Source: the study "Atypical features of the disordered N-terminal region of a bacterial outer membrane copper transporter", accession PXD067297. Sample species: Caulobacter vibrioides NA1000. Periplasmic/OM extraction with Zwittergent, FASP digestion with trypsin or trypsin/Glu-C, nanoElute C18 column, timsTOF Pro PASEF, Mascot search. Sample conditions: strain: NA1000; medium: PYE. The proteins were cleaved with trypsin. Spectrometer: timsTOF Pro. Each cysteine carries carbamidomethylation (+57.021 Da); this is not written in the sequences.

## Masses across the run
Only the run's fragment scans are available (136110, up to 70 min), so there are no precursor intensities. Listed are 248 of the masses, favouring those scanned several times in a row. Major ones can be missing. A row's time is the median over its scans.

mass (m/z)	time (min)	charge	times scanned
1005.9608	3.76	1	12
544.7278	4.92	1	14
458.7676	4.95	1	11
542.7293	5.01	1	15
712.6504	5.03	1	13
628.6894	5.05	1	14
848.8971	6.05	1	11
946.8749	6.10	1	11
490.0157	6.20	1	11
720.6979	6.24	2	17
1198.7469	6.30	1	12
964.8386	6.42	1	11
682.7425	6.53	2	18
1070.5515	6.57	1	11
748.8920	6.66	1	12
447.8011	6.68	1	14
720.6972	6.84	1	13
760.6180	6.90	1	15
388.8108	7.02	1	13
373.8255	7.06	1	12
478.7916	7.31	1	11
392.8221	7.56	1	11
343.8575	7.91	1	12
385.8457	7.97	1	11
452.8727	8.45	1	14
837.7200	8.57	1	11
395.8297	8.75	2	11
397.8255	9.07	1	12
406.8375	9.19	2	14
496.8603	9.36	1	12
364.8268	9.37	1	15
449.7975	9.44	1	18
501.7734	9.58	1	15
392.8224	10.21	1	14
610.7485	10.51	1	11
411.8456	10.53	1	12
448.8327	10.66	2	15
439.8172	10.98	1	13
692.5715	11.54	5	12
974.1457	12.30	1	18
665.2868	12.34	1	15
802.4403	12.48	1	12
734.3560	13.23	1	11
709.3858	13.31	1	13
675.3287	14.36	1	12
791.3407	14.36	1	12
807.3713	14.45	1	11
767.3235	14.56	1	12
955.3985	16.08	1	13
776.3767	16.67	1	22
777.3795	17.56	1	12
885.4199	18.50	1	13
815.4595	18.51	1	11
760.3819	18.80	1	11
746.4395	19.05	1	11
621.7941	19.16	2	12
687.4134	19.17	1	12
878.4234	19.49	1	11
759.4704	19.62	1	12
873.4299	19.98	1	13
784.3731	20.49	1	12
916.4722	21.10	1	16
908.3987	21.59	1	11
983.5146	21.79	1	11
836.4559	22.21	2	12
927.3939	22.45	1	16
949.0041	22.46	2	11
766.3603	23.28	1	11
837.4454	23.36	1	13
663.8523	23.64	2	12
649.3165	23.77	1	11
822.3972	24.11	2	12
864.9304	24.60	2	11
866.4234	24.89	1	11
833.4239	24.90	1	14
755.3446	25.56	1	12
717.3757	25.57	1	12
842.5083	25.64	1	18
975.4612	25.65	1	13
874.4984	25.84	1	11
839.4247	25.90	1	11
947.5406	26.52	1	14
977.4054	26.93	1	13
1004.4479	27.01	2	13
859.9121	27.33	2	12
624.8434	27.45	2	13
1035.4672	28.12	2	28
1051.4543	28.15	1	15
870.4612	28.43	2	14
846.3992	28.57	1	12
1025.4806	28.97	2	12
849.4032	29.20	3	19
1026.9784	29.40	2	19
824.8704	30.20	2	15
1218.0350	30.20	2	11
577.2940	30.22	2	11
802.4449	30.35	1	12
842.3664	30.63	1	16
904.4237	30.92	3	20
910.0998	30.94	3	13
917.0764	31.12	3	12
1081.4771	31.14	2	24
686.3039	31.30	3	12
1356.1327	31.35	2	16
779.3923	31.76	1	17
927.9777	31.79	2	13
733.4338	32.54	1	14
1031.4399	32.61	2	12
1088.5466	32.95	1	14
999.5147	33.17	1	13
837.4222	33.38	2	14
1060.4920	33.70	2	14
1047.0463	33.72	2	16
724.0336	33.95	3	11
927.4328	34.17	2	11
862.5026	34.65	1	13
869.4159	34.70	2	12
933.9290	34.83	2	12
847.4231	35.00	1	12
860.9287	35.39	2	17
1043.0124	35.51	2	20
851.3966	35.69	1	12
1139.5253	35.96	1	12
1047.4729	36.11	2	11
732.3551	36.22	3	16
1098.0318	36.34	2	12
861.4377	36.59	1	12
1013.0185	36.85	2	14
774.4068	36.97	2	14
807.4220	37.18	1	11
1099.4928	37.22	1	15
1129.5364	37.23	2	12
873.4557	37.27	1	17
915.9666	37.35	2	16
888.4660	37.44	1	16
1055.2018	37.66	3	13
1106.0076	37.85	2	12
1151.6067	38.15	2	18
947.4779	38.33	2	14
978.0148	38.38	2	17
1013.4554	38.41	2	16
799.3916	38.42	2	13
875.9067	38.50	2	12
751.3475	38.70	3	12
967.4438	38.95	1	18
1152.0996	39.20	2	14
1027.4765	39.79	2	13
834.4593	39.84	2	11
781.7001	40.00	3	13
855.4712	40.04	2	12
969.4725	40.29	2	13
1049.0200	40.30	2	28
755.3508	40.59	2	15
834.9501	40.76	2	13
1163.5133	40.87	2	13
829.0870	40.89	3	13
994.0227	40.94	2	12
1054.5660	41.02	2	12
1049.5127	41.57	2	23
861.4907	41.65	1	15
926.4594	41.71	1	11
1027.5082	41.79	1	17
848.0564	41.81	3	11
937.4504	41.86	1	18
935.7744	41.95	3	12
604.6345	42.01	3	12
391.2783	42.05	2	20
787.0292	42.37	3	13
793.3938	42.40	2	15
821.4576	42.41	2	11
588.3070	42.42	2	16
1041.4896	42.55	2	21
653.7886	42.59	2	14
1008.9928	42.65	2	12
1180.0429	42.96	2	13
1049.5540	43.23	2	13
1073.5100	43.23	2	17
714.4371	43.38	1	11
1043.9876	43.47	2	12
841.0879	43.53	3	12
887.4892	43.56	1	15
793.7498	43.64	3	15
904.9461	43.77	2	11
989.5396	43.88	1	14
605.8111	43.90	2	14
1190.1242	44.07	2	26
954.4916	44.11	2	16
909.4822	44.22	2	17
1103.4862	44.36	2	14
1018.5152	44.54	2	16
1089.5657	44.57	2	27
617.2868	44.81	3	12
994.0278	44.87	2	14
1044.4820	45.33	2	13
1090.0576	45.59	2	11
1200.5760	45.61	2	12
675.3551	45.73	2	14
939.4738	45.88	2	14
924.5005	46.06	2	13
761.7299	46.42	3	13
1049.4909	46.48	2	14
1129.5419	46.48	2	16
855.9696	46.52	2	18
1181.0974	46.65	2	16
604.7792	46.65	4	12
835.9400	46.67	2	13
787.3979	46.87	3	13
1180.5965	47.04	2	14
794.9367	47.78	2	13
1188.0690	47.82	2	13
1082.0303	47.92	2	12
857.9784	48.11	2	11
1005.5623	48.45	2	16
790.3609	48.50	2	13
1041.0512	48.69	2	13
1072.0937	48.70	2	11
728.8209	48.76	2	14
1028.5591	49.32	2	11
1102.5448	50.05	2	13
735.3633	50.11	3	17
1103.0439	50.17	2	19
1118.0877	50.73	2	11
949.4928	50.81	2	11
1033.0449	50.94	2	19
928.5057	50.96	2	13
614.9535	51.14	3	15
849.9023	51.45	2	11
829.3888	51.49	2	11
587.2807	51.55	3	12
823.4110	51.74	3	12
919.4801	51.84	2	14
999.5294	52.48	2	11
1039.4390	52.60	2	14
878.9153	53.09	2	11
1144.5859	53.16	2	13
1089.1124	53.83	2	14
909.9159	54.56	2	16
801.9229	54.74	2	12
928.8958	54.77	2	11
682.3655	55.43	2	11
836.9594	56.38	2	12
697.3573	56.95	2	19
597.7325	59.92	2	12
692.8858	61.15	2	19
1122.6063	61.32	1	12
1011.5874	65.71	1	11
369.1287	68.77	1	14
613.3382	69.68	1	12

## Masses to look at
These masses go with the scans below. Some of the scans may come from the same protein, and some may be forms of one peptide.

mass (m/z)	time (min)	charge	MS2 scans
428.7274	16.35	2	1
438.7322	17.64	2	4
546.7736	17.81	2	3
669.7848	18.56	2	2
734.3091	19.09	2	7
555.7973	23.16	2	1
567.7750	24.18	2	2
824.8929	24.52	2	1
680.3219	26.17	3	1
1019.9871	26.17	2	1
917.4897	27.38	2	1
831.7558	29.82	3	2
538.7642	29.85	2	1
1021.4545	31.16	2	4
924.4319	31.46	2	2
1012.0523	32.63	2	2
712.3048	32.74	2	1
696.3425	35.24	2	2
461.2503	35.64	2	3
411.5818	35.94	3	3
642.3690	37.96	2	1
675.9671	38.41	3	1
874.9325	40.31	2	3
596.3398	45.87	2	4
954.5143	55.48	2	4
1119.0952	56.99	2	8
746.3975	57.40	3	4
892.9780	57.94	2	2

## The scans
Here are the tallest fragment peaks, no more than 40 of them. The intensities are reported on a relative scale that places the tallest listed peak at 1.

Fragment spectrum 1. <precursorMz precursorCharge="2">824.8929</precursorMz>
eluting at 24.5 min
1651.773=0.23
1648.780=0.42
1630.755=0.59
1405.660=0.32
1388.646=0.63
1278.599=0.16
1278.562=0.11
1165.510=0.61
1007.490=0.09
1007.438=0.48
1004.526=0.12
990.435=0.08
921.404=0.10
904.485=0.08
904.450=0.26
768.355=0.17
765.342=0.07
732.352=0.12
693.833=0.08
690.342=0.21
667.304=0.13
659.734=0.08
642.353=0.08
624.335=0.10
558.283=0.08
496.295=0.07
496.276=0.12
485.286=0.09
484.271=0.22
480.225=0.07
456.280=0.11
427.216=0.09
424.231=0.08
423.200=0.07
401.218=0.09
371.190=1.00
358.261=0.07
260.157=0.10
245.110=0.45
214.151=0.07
Possible sequences:
1. IEQIGTPDQVHDAPE | fairly high
Protein: Sulfate/thiosulfate import ATP-binding protein CysA (cysA, Q9A7X1)
Fragment matches: 245.110 (y2+), 667.304 (y6+), 1007.438 (y9+), 1165.510 (y11+), 1278.599 (y12+), 768.355 (y14++), 371.190 (b3+), 484.271 (b4+), 642.353 (b6+), 990.435 (y9-NH3+), 1388.646 (y13-H2O+), 624.335 (b6-H2O+), 693.833 (b13-H2O++), 456.280 (a4+), 1648.780 (p+), 423.200 (internal VHDA)

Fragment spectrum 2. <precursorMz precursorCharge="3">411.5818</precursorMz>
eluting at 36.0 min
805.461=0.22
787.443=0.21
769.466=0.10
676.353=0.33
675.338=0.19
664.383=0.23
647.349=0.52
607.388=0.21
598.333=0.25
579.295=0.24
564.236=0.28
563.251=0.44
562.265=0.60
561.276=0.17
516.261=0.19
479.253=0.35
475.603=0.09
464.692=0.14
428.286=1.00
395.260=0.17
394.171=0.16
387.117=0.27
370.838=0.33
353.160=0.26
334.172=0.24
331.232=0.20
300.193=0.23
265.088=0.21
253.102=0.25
Possible sequences:
1. QVVHDLLPALK | very low
2. QVVHDLIPALK | very low
Leucine and isoleucine cannot be told apart here.
Protein: Fumarate hydratase class II (fumC, Q9A6I5), if the peptide is right
Fragment matches, assuming the first: 331.232 (y3+), 428.286 (y4+), 579.295 (b5+), 805.461 (b7+), 561.276 (b5-H2O+), 562.265 (b5-NH3+), 675.338 (b6-NH3+), 787.443 (b7-H2O+)

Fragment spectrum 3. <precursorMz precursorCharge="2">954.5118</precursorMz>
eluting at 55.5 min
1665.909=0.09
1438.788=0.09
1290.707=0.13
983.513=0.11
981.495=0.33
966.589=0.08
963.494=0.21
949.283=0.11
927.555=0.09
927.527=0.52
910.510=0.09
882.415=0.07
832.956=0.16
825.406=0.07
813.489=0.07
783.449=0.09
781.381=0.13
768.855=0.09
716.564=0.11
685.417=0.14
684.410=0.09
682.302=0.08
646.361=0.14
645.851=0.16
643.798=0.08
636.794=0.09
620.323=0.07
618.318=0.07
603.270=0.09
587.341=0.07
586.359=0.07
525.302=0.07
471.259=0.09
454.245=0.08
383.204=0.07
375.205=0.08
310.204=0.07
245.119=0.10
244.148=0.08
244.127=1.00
Possible sequences:
1. GAPVDGGQVTVPLVFQVPQ | fairly high
Protein: TonB1 protein (tonB1, A0A0H3C912)
Fragment matches: 244.127 (y2+), 471.259 (y4+), 618.318 (y5+), 927.527 (y8+), 682.302 (b8+), 781.381 (b9+), 882.415 (b10+), 981.495 (b11+), 1290.707 (b14+), 910.510 (y8-NH3+), 1665.909 (y16-NH3+), 963.494 (b11-H2O+)

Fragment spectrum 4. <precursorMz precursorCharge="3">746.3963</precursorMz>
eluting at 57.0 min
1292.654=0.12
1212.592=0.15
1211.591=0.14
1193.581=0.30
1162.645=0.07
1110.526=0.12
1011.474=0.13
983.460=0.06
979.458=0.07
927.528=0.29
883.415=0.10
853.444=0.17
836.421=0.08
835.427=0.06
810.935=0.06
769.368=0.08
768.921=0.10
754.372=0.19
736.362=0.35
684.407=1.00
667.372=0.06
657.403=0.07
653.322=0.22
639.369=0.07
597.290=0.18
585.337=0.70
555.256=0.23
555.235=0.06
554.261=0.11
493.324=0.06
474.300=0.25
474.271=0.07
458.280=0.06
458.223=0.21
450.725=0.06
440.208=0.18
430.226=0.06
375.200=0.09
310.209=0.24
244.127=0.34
Against scan 3, the neutral mass is about 329.16 Da heavier. The peaks in common include scan 3's y2+ and y8+. Moved by the same mass: that scan's b8+ to 1011.474 (b11+ here), b9+ to 1110.526 (b12+ here), b10+ to 1211.591 (b13+ here).
Possible sequences:
1. TLDGAPVDGGQVTVPLVFQVPQ | fairly high
Protein: TonB1 protein (tonB1, A0A0H3C912)
Fragment matches: 244.127 (y2+), 927.528 (y8+), 458.223 (b5+), 769.368 (b8+), 883.415 (b10+), 1011.474 (b11+), 1110.526 (b12+), 1211.591 (b13+), 440.208 (b5-H2O+), 1193.581 (b13-H2O+), 1292.654 (b14-H2O+), 430.226 (a5+), 310.209 (internal VPL), 375.200 (internal VFQ), 474.271 (internal VFQV), 585.337 (internal PLVFQ), 684.407 (internal PLVFQV), 1212.592 (b13+ isotope)

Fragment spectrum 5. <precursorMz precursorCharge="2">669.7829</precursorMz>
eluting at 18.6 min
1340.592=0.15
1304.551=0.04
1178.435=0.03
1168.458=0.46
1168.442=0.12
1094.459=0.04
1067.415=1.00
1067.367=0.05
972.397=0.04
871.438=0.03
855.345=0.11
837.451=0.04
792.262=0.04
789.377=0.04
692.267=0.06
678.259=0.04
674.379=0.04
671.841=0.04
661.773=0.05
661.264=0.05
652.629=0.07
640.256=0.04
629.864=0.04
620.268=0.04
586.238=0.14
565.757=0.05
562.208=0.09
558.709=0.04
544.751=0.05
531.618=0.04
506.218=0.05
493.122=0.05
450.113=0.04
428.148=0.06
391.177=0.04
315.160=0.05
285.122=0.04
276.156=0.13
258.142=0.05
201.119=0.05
Possible sequences:
1. AVTPDYDADDEK | high
Protein: TIGR02300 family protein (CCNA_03705, A0A0H3CDT2)
Fragment matches: 276.156 (y2+), 391.177 (y3+), 506.218 (y4+), 692.267 (y6+), 855.345 (y7+), 1067.415 (y9+), 1168.458 (y10+), 258.142 (y2-H2O+), 661.264 (p-NH3++)

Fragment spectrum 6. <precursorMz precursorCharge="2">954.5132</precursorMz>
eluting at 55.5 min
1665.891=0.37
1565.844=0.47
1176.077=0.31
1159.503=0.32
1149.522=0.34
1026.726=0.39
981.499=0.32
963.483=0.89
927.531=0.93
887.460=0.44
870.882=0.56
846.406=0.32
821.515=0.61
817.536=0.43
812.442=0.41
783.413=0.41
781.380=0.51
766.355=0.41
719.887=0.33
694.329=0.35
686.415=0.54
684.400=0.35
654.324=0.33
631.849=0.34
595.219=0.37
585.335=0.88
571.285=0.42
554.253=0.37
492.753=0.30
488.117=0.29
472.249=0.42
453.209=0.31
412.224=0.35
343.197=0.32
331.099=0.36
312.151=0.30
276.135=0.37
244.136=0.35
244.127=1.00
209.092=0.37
The same precursor as scan 3 and at about the same time. The peaks in common include that scan's b9+, b11+, y2+ and y8+.
Possible sequences:
1. GAPVDGGQVTVPLVFQVPQ | fairly high
Protein: TonB1 protein (tonB1, A0A0H3C912)
Fragment matches: 244.127 (y2+), 343.197 (y3+), 927.531 (y8+), 554.253 (b7+), 781.380 (b9+), 981.499 (b11+), 1565.844 (b16+), 1665.891 (y16-NH3+), 963.483 (b11-H2O+), 585.335 (internal PLVFQ)

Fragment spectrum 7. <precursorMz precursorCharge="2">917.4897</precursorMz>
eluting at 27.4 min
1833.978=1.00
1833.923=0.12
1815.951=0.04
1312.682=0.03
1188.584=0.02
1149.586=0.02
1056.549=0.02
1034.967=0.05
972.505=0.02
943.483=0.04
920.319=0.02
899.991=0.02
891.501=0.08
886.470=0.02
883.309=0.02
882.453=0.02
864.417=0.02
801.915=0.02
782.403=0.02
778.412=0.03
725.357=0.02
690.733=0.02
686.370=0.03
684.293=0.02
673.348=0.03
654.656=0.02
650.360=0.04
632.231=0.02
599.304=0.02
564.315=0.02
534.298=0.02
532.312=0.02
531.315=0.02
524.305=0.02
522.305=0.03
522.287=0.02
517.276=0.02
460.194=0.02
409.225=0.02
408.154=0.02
Possible sequences:
1. GTIHLQQLPNNSPSSLK | fairly high
Protein: Uncharacterized protein (CCNA_01784, A0A0H3C8T9)
Fragment matches: 531.315 (y5+), 943.483 (y9+), 1056.549 (y10+), 1312.682 (y12+), 409.225 (b4+), 522.305 (b5+), 650.360 (b6+), 778.412 (b7+), 891.501 (b8+), 1833.978 (p+)

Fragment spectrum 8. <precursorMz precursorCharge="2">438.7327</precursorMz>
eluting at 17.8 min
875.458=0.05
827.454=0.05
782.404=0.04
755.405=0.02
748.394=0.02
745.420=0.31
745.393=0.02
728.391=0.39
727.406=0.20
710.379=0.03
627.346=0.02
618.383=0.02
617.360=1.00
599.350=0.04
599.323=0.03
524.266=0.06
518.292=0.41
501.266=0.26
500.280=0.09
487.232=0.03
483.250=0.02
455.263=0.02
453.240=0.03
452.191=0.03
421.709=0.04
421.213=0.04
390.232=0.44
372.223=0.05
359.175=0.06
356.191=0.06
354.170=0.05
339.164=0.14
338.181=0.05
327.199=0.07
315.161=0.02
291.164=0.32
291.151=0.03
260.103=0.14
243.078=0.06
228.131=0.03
Possible sequences:
1. MQVQVSGK | high
Protein: Ribosome hibernation promoting factor (hpf, A0A0H3CE34)
Fragment matches: 291.164 (y3+), 390.232 (y4+), 518.292 (y5+), 617.360 (y6+), 745.420 (y7+), 260.103 (b2+), 359.175 (b3+), 487.232 (b4+), 372.223 (y4-H2O+), 500.280 (y5-H2O+), 501.266 (y5-NH3+), 599.350 (y6-H2O+), 727.406 (y7-H2O+), 728.391 (y7-NH3+), 243.078 (b2-NH3+), 228.131 (internal QV), 356.191 (internal QVQ), 455.263 (internal QVQV)

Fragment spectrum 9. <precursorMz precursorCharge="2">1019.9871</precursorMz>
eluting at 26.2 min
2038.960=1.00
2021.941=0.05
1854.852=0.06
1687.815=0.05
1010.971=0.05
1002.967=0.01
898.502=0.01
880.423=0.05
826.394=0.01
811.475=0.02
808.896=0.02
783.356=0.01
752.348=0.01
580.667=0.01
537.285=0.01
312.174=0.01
Possible sequences:
1. LASGQQLISHGSGGDAHAAFD | fairly high
Protein: Ribosome hibernation promoting factor (hpf, A0A0H3CE34)
Fragment matches: 1854.852 (y19+), 811.475 (b8+), 898.502 (b9+), 808.896 (b17++), 1687.815 (b18+), 783.356 (y16-NH3++), 1010.971 (p-H2O++), 2038.960 (p+)

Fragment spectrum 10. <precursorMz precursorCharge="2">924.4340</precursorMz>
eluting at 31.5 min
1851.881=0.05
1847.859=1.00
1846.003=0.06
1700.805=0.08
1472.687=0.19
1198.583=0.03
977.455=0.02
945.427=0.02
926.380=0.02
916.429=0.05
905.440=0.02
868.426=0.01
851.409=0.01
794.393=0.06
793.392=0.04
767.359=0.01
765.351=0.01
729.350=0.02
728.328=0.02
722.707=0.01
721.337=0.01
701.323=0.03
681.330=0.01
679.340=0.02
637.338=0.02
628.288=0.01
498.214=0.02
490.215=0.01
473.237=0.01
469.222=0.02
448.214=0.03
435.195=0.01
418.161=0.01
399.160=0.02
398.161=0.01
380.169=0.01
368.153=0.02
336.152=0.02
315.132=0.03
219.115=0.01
Possible sequences:
1. DGAATAYVRPHDFALDE | high
Protein: Sulfate/thiosulfate import ATP-binding protein CysA (cysA, Q9A7X1)
Fragment matches: 1198.583 (y10+), 681.330 (y11++), 767.359 (y13++), 315.132 (b4+), 905.440 (b9+), 701.323 (b13++), 1472.687 (b14+), 793.392 (b15++), 1700.805 (b16+), 398.161 (b5-H2O+), 728.328 (b14-NH3++), 1847.859 (p+), 336.152 (internal TAY)

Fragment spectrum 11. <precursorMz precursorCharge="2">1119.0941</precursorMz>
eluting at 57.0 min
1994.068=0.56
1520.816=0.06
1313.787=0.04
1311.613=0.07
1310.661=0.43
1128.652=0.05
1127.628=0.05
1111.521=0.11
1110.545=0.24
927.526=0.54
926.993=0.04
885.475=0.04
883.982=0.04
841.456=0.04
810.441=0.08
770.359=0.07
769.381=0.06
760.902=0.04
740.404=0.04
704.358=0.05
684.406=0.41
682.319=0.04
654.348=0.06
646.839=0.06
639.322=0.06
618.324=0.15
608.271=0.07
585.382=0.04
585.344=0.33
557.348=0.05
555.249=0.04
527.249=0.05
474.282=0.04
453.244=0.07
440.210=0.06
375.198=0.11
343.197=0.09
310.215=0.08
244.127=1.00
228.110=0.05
Same neutral mass as scan 4, in a different charge state and at about the same time. Recurring here: that scan's b8+, b12+, y2+ and y8+.
Possible sequences:
1. TLDGAPVDGGQVTVPLVFQVPQ | fairly high
Protein: TonB1 protein (tonB1, A0A0H3C912)
Fragment matches: 244.127 (y2+), 343.197 (y3+), 618.324 (y5+), 927.526 (y8+), 1127.628 (y10+), 654.348 (b7+), 769.381 (b8+), 1110.545 (b12+), 1310.661 (b14+), 1520.816 (b16+), 1994.068 (b20+), 453.244 (y4-H2O+), 440.210 (b5-H2O+), 310.215 (internal VPL), 585.344 (internal PLVFQ), 684.406 (internal PLVFQV)

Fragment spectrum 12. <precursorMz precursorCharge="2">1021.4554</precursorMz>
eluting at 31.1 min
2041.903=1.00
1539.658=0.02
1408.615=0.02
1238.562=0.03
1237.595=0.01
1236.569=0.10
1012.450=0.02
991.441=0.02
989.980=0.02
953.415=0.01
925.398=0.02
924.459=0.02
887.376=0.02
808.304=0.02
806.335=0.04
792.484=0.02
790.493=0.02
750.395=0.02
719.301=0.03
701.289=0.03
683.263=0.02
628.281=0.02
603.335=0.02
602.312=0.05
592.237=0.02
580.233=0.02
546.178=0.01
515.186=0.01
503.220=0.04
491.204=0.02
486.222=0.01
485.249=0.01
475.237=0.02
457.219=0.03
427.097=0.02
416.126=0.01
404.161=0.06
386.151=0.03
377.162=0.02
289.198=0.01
Possible sequences:
1. GCSVVSESPADM[Oxidation]GFGDAAIR | low
Protein: TonB1 protein (tonB1, A0A0H3C912), if the peptide is right
Fragment matches: 1236.569 (y12+), 1539.658 (y15+), 404.161 (b4+), 503.220 (b5+), 719.301 (b7+), 806.335 (b8+), 386.151 (b4-H2O+), 701.289 (b7-H2O+), 1012.450 (p-H2O++), 2041.903 (p+)

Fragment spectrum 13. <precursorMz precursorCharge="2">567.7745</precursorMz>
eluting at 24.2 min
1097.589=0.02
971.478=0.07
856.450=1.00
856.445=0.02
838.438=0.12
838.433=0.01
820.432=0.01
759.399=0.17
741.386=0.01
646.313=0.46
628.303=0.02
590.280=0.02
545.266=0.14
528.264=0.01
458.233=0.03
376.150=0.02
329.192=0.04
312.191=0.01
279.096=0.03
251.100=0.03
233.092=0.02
Possible sequences:
1. YDPLTSEGPR | high
Protein: TonB1 protein (tonB1, A0A0H3C912)
Fragment matches: 329.192 (y3+), 458.233 (y4+), 545.266 (y5+), 646.313 (y6+), 759.399 (y7+), 856.450 (y8+), 971.478 (y9+), 279.096 (b2+), 376.150 (b3+), 590.280 (b5+), 628.303 (y6-H2O+), 741.386 (y7-H2O+), 838.438 (y8-H2O+), 251.100 (a2+), 312.191 (internal PLT), 528.264 (internal PLTSE)

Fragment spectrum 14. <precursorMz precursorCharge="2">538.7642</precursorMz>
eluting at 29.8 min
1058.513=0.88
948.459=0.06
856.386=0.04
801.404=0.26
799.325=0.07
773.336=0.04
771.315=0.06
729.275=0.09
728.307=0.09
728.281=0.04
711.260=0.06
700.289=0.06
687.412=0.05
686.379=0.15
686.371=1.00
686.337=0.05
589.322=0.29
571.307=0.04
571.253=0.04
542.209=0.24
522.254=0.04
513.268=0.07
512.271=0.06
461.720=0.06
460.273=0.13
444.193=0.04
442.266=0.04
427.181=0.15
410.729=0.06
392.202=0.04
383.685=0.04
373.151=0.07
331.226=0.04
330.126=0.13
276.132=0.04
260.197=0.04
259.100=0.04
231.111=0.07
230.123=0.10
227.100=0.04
Possible sequences:
1. QFDPEEALK | high
Protein: TIGR02300 family protein (CCNA_03705, A0A0H3CDT2)
Fragment matches: 260.197 (y2+), 460.273 (y4+), 589.322 (y5+), 686.371 (y6+), 801.404 (y7+), 948.459 (y8+), 276.132 (b2+), 442.266 (y4-H2O+), 571.307 (y5-H2O+), 392.202 (y7-H2O++), 373.151 (b3-H2O+), 728.281 (b6-H2O+), 729.275 (b6-NH3+), 799.325 (b7-H2O+), 427.181 (internal PEEA)

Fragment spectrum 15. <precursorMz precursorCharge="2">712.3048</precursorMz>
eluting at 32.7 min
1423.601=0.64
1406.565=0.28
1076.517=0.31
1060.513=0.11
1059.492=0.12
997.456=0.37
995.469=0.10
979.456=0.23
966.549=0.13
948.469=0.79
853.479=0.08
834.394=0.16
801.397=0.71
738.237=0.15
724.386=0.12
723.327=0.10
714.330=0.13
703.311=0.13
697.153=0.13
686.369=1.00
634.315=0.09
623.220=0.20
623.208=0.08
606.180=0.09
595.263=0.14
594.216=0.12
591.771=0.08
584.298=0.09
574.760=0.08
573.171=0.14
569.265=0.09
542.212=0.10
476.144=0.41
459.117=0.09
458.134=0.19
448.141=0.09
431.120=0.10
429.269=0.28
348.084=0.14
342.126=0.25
Possible sequences: not identified

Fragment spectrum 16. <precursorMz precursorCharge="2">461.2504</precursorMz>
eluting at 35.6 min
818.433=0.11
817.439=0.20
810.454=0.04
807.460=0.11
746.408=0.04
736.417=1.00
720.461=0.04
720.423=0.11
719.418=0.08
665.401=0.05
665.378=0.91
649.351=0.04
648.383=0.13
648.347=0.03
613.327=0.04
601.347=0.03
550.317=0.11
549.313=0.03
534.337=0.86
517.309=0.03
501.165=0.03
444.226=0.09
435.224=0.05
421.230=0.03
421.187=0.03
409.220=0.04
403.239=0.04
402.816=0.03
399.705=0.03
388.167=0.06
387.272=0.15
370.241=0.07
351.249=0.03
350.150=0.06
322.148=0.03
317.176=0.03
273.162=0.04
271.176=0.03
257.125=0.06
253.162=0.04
Possible sequences:
1. NAAMFVLR | high
Protein: Ribosome hibernation promoting factor (hpf, A0A0H3CE34)
Fragment matches: 387.272 (y3+), 534.337 (y4+), 665.378 (y5+), 736.417 (y6+), 807.460 (y7+), 257.125 (b3+), 388.167 (b4+), 271.176 (y2-NH3+), 370.241 (y3-NH3+), 517.309 (y4-NH3+), 648.347 (y5-NH3+)

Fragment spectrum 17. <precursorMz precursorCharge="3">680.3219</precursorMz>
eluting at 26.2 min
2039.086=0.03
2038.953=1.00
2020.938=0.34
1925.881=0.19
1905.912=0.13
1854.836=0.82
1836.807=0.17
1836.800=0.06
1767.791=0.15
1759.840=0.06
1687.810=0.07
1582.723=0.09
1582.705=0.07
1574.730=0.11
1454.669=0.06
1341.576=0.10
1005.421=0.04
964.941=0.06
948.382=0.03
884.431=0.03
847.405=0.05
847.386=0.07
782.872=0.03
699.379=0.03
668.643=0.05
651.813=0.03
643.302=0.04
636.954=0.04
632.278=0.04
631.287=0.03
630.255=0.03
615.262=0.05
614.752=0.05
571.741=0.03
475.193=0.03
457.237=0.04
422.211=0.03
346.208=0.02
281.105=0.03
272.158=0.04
Possible sequences:
1. LASGQQLISHGSGGDAHAAFD | high
Protein: Ribosome hibernation promoting factor (hpf, A0A0H3CE34)
Fragment matches: 631.287 (y6+), 614.752 (y13++), 1341.576 (y14+), 1454.669 (y15+), 1582.723 (y16+), 1767.791 (y18+), 1854.836 (y19+), 1925.881 (y20+), 272.158 (b3+), 457.237 (b5+), 1687.810 (b18+), 1905.912 (b20+), 782.872 (y16-H2O++), 847.386 (y17-NH3++), 1836.807 (y19-H2O+), 2038.953 (p+)

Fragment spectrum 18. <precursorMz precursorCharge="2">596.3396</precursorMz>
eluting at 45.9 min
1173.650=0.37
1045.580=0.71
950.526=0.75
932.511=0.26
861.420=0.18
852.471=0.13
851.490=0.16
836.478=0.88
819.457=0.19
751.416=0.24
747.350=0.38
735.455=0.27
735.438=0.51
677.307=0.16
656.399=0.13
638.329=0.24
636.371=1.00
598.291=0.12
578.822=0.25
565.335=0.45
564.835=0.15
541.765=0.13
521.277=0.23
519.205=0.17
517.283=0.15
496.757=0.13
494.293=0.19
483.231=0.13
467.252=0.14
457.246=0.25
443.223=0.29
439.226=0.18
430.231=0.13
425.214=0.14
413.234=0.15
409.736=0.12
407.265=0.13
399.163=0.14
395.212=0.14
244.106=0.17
Possible sequences:
1. GAINTVAASLFK | high
Protein: Fumarate hydratase class II (fumC, Q9A6I5)
Fragment matches: 407.265 (y3+), 494.293 (y4+), 565.335 (y5+), 636.371 (y6+), 735.438 (y7+), 836.478 (y8+), 950.526 (y9+), 457.246 (b5+), 1045.580 (b11+), 819.457 (y8-NH3+), 409.736 (y8-H2O++), 932.511 (y9-H2O+), 467.252 (y9-NH3++), 439.226 (b5-H2O+)

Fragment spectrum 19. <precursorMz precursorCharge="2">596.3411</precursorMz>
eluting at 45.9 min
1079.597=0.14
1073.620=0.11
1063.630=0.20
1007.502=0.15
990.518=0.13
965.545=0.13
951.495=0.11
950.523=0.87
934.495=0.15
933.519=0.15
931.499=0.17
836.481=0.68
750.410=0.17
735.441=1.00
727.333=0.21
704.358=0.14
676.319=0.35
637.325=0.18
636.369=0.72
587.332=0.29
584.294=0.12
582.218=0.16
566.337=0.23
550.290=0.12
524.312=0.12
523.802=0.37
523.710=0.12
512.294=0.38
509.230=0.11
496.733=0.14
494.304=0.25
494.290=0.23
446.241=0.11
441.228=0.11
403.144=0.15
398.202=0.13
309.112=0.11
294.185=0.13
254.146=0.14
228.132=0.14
Same precursor as scan 18 and at about the same time. Shared peaks include that scan's y4+, y6+, y7+, y8+ and y9+.
Possible sequences:
1. GAINTVAASLFK | high
Protein: Fumarate hydratase class II (fumC, Q9A6I5)
Fragment matches: 294.185 (y2+), 494.304 (y4+), 636.369 (y6+), 735.441 (y7+), 836.481 (y8+), 950.523 (y9+), 1063.630 (y10+), 933.519 (y9-NH3+), 523.802 (y10-NH3++), 587.332 (p-H2O++)

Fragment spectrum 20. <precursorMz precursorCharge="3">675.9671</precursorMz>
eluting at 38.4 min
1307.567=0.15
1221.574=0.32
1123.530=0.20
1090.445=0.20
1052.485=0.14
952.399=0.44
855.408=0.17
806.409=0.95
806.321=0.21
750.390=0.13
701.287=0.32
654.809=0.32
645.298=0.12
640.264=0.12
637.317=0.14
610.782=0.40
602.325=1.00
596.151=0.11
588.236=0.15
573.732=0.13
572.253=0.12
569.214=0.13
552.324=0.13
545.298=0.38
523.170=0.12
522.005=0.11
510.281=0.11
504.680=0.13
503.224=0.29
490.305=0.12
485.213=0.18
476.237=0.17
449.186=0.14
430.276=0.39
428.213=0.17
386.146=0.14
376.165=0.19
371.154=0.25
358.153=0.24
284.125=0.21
Possible sequences:
1. GCSVVSESPADMGFGDAAIR | fairly high
Protein: TonB1 protein (tonB1, A0A0H3C912)
Fragment matches: 430.276 (y4+), 545.298 (y5+), 602.325 (y6+), 806.409 (y8+), 1052.485 (y10+), 1123.530 (y11+), 610.782 (y12++), 503.224 (b5+), 806.321 (b8+), 645.298 (y13-H2O++), 386.146 (b4-H2O+), 485.213 (b5-H2O+), 572.253 (b6-H2O+), 701.287 (b7-H2O+), 371.154 (internal SPAD)

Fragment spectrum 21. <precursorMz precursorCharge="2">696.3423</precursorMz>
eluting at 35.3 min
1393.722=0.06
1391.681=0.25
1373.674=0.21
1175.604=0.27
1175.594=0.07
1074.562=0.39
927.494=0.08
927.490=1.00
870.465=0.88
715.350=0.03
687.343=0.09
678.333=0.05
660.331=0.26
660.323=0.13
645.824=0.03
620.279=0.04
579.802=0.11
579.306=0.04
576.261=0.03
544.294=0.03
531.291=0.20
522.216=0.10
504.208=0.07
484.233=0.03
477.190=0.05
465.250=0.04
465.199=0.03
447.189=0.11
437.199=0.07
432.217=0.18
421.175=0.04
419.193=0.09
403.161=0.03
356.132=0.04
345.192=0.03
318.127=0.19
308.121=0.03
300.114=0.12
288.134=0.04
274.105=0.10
Possible sequences:
1. TDTFGPIEVAADR | high
Protein: Fumarate hydratase class II (fumC, Q9A6I5)
Fragment matches: 432.217 (y4+), 531.291 (y5+), 660.331 (y6+), 870.465 (y8+), 927.490 (y9+), 1074.562 (y10+), 1175.604 (y11+), 645.824 (y12++), 318.127 (b3+), 465.199 (b4+), 522.216 (b5+), 579.306 (y11-H2O++), 579.802 (y11-NH3++), 300.114 (b3-H2O+), 447.189 (b4-H2O+), 504.208 (b5-H2O+), 437.199 (a4+), 687.343 (p-H2O++), 1391.681 (p+), 421.175 (internal DTFG)

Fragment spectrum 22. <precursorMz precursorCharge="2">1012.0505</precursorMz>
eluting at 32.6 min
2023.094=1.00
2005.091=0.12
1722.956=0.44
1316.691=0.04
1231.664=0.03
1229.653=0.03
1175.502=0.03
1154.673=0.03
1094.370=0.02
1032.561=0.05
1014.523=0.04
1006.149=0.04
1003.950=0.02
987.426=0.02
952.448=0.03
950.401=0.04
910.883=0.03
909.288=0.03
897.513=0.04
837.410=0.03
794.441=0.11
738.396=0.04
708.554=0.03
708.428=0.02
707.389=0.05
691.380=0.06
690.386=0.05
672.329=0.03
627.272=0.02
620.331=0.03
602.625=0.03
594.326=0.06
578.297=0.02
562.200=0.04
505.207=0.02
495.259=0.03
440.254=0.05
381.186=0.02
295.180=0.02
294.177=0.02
Possible sequences:
1. QTAPPVISPTPPVPSNPPAR | fairly high
Protein: TonB1 protein (tonB1, A0A0H3C912)
Fragment matches: 440.254 (y4+), 738.396 (y7+), 1229.653 (y12+), 1316.691 (y13+), 1722.956 (y17+), 897.513 (y18++), 495.259 (b5+), 594.326 (b6+), 794.441 (b8+), 1014.523 (y10-NH3+), 690.386 (b7-NH3+), 2023.094 (p+)

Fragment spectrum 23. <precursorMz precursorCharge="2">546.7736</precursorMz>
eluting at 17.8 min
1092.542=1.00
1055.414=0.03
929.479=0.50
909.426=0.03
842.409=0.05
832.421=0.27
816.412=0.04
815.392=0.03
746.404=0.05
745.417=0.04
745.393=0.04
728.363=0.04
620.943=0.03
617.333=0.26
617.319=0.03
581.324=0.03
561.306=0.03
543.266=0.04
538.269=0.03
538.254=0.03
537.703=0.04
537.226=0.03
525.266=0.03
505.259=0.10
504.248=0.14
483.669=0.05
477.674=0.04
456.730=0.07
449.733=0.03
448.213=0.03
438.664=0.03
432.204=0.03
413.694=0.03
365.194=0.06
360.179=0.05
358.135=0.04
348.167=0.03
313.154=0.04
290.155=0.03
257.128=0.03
Possible sequences:
1. YPSQLSGGQR | high
Protein: Sulfate/thiosulfate import ATP-binding protein CysA (cysA, Q9A7X1)
Fragment matches: 504.248 (y5+), 617.333 (y6+), 745.393 (y7+), 832.421 (y8+), 929.479 (y9+), 728.363 (y7-NH3+), 815.392 (y8-NH3+), 456.730 (y9-NH3++), 538.269 (p-NH3++), 1092.542 (p+)

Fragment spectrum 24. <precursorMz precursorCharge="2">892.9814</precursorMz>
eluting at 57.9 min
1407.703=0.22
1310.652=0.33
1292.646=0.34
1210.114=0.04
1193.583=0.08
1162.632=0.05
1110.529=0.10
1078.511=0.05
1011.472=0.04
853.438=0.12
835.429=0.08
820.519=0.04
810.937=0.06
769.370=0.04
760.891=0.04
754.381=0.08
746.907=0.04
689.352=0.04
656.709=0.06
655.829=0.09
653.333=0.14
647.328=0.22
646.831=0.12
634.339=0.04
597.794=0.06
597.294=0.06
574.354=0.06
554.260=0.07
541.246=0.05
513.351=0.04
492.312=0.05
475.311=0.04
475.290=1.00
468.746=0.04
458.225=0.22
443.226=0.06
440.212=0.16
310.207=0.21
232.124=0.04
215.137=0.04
Against scan 4, the neutral mass is about 452.22 Da lighter. The peaks in common include scan 4's b5+, b8+, b11+ and b12+.
Possible sequences:
1. TLDGAPVDGGQVTVPLVF | fairly high
Protein: TonB1 protein (tonB1, A0A0H3C912)
Fragment matches: 475.290 (y4+), 574.354 (y5+), 215.137 (b2+), 458.225 (b5+), 769.370 (b8+), 1011.472 (b11+), 1110.529 (b12+), 1310.652 (b14+), 1407.703 (b15+), 440.212 (b5-H2O+), 1193.583 (b13-H2O+), 1292.646 (b14-H2O+)

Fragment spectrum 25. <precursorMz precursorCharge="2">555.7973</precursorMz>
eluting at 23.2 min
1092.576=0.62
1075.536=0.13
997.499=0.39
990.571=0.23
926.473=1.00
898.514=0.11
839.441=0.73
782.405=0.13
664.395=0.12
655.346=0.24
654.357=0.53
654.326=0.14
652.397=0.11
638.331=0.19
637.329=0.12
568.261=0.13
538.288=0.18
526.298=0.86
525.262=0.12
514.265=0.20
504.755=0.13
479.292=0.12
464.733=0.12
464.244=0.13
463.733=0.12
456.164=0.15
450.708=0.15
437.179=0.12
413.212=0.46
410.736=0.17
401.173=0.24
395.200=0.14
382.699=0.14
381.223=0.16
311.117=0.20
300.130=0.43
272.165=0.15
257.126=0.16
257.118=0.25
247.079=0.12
Relative to scan 17, the neutral mass is about 928.36 Da lighter. The peaks in common include that scan's b3+. Moved by the same mass: that scan's y14+ to 413.212 (y4+ here), y15+ to 526.298 (y5+ here), y16+ to 654.357 (y6+ here), y18+ to 839.441 (y8+ here), y19+ to 926.473 (y9+ here).
Possible sequences:
1. LASGQQLISHG | high
Protein: Ribosome hibernation promoting factor (hpf, A0A0H3CE34)
Fragment matches: 300.130 (y3+), 413.212 (y4+), 526.298 (y5+), 654.357 (y6+), 782.405 (y7+), 839.441 (y8+), 926.473 (y9+), 463.733 (y9++), 997.499 (y10+), 272.165 (b3+), 898.514 (b9+), 395.200 (y4-H2O+), 637.329 (y6-NH3+), 382.699 (y7-H2O++), 257.126 (internal QQ)

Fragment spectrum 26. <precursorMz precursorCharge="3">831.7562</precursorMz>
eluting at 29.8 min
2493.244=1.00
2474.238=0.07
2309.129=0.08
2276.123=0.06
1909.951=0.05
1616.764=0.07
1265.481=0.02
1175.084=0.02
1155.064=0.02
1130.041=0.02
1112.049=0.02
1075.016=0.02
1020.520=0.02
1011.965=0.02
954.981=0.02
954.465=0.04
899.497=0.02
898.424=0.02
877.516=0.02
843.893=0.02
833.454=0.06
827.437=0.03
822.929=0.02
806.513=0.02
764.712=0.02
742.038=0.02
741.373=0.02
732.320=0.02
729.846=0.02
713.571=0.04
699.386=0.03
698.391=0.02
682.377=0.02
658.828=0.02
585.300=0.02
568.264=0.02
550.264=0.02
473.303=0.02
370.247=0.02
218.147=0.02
Possible sequences:
1. LASGQQLISHGSGGDAHAAFDAALAK | fairly high
Protein: Ribosome hibernation promoting factor (hpf, A0A0H3CE34)
Fragment matches: 218.147 (y2+), 473.303 (y5+), 729.846 (y16++), 898.424 (y19++), 954.981 (y20++), 2309.129 (y24+), 1155.064 (y24++), 585.300 (b6+), 698.391 (b7+), 1616.764 (b17+), 2276.123 (b24+), 568.264 (b6-NH3+), 1130.041 (b24-NH3++), 2493.244 (p+)

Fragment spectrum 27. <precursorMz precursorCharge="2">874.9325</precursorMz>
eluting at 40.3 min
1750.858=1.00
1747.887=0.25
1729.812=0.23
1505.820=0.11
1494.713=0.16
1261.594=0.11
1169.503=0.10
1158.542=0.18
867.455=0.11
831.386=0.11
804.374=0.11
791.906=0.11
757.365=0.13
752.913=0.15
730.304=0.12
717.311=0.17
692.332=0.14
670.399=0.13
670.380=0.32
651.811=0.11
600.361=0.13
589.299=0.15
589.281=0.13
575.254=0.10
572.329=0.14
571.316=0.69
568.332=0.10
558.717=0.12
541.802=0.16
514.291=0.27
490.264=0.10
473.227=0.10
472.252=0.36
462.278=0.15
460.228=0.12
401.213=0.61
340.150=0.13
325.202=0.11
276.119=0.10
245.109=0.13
Possible sequences:
1. AAISFTDNCVVGIEPR | fairly high
Protein: Fumarate hydratase class II (fumC, Q9A6I5)
Fragment matches: 401.213 (y3+), 514.291 (y4+), 571.316 (y5+), 670.380 (y6+), 1158.542 (y10+), 490.264 (b5+), 472.252 (b5-H2O+)

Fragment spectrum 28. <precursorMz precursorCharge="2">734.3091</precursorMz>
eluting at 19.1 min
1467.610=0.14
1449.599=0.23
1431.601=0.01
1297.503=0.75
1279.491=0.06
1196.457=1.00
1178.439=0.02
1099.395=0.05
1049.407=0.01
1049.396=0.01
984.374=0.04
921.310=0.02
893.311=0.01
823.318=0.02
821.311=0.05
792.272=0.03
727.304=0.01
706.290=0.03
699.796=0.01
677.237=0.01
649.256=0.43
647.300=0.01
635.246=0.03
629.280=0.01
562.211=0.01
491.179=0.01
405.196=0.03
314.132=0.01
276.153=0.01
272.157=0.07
Against scan 5, this peptide measures about 129.05 Da heavier. Moved by the same mass: scan 5's y6+ to 821.311 (y7+ here), y9+ to 1196.457 (y10+ here), y10+ to 1297.503 (y11+ here).
Possible sequences:
1. AVTPDYDADDEKE | high
Protein: TIGR02300 family protein (CCNA_03705, A0A0H3CDT2)
Fragment matches: 276.153 (y2+), 405.196 (y3+), 635.246 (y5+), 706.290 (y6+), 821.311 (y7+), 984.374 (y8+), 1099.395 (y9+), 1196.457 (y10+), 1297.503 (y11+), 649.256 (y11++), 272.157 (b3+), 647.300 (b6+), 1178.439 (y10-H2O+), 1279.491 (y11-H2O+), 629.280 (b6-H2O+), 1467.610 (p+), 314.132 (internal TPD), 562.211 (internal PDYDA), 677.237 (internal PDYDAD)

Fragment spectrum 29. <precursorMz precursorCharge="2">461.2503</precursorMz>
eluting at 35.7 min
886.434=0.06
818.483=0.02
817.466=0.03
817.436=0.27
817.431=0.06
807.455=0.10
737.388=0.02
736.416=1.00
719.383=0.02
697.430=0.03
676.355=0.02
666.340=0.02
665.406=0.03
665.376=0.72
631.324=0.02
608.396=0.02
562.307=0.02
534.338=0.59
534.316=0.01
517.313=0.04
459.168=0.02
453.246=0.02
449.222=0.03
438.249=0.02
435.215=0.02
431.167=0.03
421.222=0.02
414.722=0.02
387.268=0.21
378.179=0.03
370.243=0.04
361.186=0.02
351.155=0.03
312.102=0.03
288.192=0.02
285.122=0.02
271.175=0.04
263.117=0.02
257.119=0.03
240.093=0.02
The same precursor as scan 16 and at about the same time. Recurring here: scan 16's y3+, y4+, y5+, y6+ and y7+.
Possible sequences:
1. NAAMFVLR | high
Protein: Ribosome hibernation promoting factor (hpf, A0A0H3CE34)
Fragment matches: 387.268 (y3+), 534.338 (y4+), 665.376 (y5+), 736.416 (y6+), 807.455 (y7+), 271.175 (y2-NH3+), 370.243 (y3-NH3+), 517.313 (y4-NH3+), 719.383 (y6-NH3+), 449.222 (internal AMFV)

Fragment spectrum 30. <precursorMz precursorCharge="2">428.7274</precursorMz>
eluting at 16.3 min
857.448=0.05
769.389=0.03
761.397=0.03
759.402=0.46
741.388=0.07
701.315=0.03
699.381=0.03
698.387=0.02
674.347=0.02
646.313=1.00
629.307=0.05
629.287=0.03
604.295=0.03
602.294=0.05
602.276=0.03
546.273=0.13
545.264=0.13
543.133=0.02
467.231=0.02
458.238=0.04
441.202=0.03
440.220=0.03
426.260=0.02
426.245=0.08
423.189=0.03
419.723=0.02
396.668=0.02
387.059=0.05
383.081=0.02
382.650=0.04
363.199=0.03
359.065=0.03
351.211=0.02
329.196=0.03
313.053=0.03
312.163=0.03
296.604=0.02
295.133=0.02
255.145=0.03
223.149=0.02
Against scan 13, the neutral mass is about 278.09 Da lighter. Shared peaks include that scan's y3+, y4+, y5+, y6+ and y7+.
Possible sequences:
1. PLTSEGPR | high
Protein: TonB1 protein (tonB1, A0A0H3C912)
Fragment matches: 329.196 (y3+), 458.238 (y4+), 545.264 (y5+), 646.313 (y6+), 759.402 (y7+), 255.145 (y2-NH3+), 312.163 (y3-NH3+), 440.220 (y4-H2O+), 441.202 (y4-NH3+), 629.287 (y6-NH3+), 741.388 (y7-H2O+), 419.723 (p-H2O++)

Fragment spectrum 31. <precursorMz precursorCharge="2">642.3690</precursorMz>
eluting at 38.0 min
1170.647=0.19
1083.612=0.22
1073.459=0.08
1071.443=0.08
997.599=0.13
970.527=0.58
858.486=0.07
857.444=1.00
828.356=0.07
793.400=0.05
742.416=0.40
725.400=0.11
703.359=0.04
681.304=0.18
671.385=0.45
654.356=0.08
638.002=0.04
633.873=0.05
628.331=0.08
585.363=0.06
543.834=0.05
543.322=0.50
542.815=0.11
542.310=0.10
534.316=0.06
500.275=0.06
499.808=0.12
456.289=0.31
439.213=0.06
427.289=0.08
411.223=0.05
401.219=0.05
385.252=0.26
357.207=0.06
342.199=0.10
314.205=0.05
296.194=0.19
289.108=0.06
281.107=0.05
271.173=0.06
Possible sequences:
1. ISLLDAQSAPLR | high
Protein: Beta-lactoglobulin (LGB, P02754, Bos taurus), a common contaminant
Fragment matches: 385.252 (y3+), 456.289 (y4+), 543.322 (y5+), 671.385 (y6+), 742.416 (y7+), 857.444 (y8+), 970.527 (y9+), 1083.612 (y10+), 1170.647 (y11+), 314.205 (b3+), 427.289 (b4+), 542.310 (b5+), 271.173 (y2-NH3+), 654.356 (y6-NH3+), 296.194 (b3-H2O+), 342.199 (internal LLD)

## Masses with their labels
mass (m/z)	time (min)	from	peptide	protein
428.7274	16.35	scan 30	PLTSEGPR	tonB1
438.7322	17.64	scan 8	MQVQVSGK	hpf
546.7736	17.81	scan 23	YPSQLSGGQR	cysA
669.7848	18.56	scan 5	AVTPDYDADDEK	TIGR02300 family protein (A0A0H3CDT2)
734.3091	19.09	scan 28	AVTPDYDADDEKE	TIGR02300 family protein (A0A0H3CDT2)
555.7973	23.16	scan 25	LASGQQLISHG	hpf
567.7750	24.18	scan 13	YDPLTSEGPR	tonB1
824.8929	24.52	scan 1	IEQIGTPDQVHDAPE	cysA
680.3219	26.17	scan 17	LASGQQLISHGSGGDAHAAFD	hpf
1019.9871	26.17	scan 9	LASGQQLISHGSGGDAHAAFD	hpf
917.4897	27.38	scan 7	GTIHLQQLPNNSPSSLK	Uncharacterized protein (A0A0H3C8T9)
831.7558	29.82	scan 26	LASGQQLISHGSGGDAHAAFDAALAK	hpf
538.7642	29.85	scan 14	QFDPEEALK	TIGR02300 family protein (A0A0H3CDT2)
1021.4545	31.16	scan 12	GCSVVSESPADM[Oxidation]GFGDAAIR (uncertain)	tonB1, if the peptide is right
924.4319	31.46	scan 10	DGAATAYVRPHDFALDE	cysA
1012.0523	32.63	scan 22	QTAPPVISPTPPVPSNPPAR	tonB1
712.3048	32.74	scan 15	unlabelled	-
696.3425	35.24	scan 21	TDTFGPIEVAADR	fumC
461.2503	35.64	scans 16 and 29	NAAMFVLR	hpf
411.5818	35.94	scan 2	QVVHDLLPALK (only a guess)	fumC, if the peptide is right
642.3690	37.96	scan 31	ISLLDAQSAPLR	LGB of Bos taurus, a contaminant
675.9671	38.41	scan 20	GCSVVSESPADMGFGDAAIR	tonB1
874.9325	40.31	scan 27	AAISFTDNCVVGIEPR	fumC
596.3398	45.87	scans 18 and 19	GAINTVAASLFK	fumC
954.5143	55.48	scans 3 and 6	GAPVDGGQVTVPLVFQVPQ	tonB1
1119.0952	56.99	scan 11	TLDGAPVDGGQVTVPLVFQVPQ	tonB1
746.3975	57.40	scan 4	TLDGAPVDGGQVTVPLVFQVPQ	tonB1
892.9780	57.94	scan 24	TLDGAPVDGGQVTVPLVF	tonB1

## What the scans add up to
- Scans 1, 10 and 23: 3 peptides of Sulfate/thiosulfate import ATP-binding protein CysA (cysA, Q9A7X1). These scans cover residues 133-142, 215-229 and 266-282 of its 339 residues.
- Scans 3, 4, 6, 11, 13, 20, 22, 24 and 30: 7 peptides of TonB1 protein (tonB1, A0A0H3C912). These scans cover residues 12-21, 124-143, 192-211 and 222-243 of its 243 residues. Scan 12 may belong here too.
- Scans 5, 14 and 28: 3 peptides of TIGR02300 family protein (CCNA_03705, A0A0H3CDT2). These scans cover residues 35-43 and 51-63 of its 156 residues.
- Scans 8, 9, 16, 17, 25, 26 and 29: 5 peptides of Ribosome hibernation promoting factor (hpf, A0A0H3CE34). These scans cover residues 1-8, 57-82 and 108-115 of its 208 residues.
- Scans 18, 19, 21 and 27: 3 peptides of Fumarate hydratase class II (fumC, Q9A6I5). These scans cover residues 8-20, 279-290 and 379-394 of its 463 residues. Scan 2 may belong here too.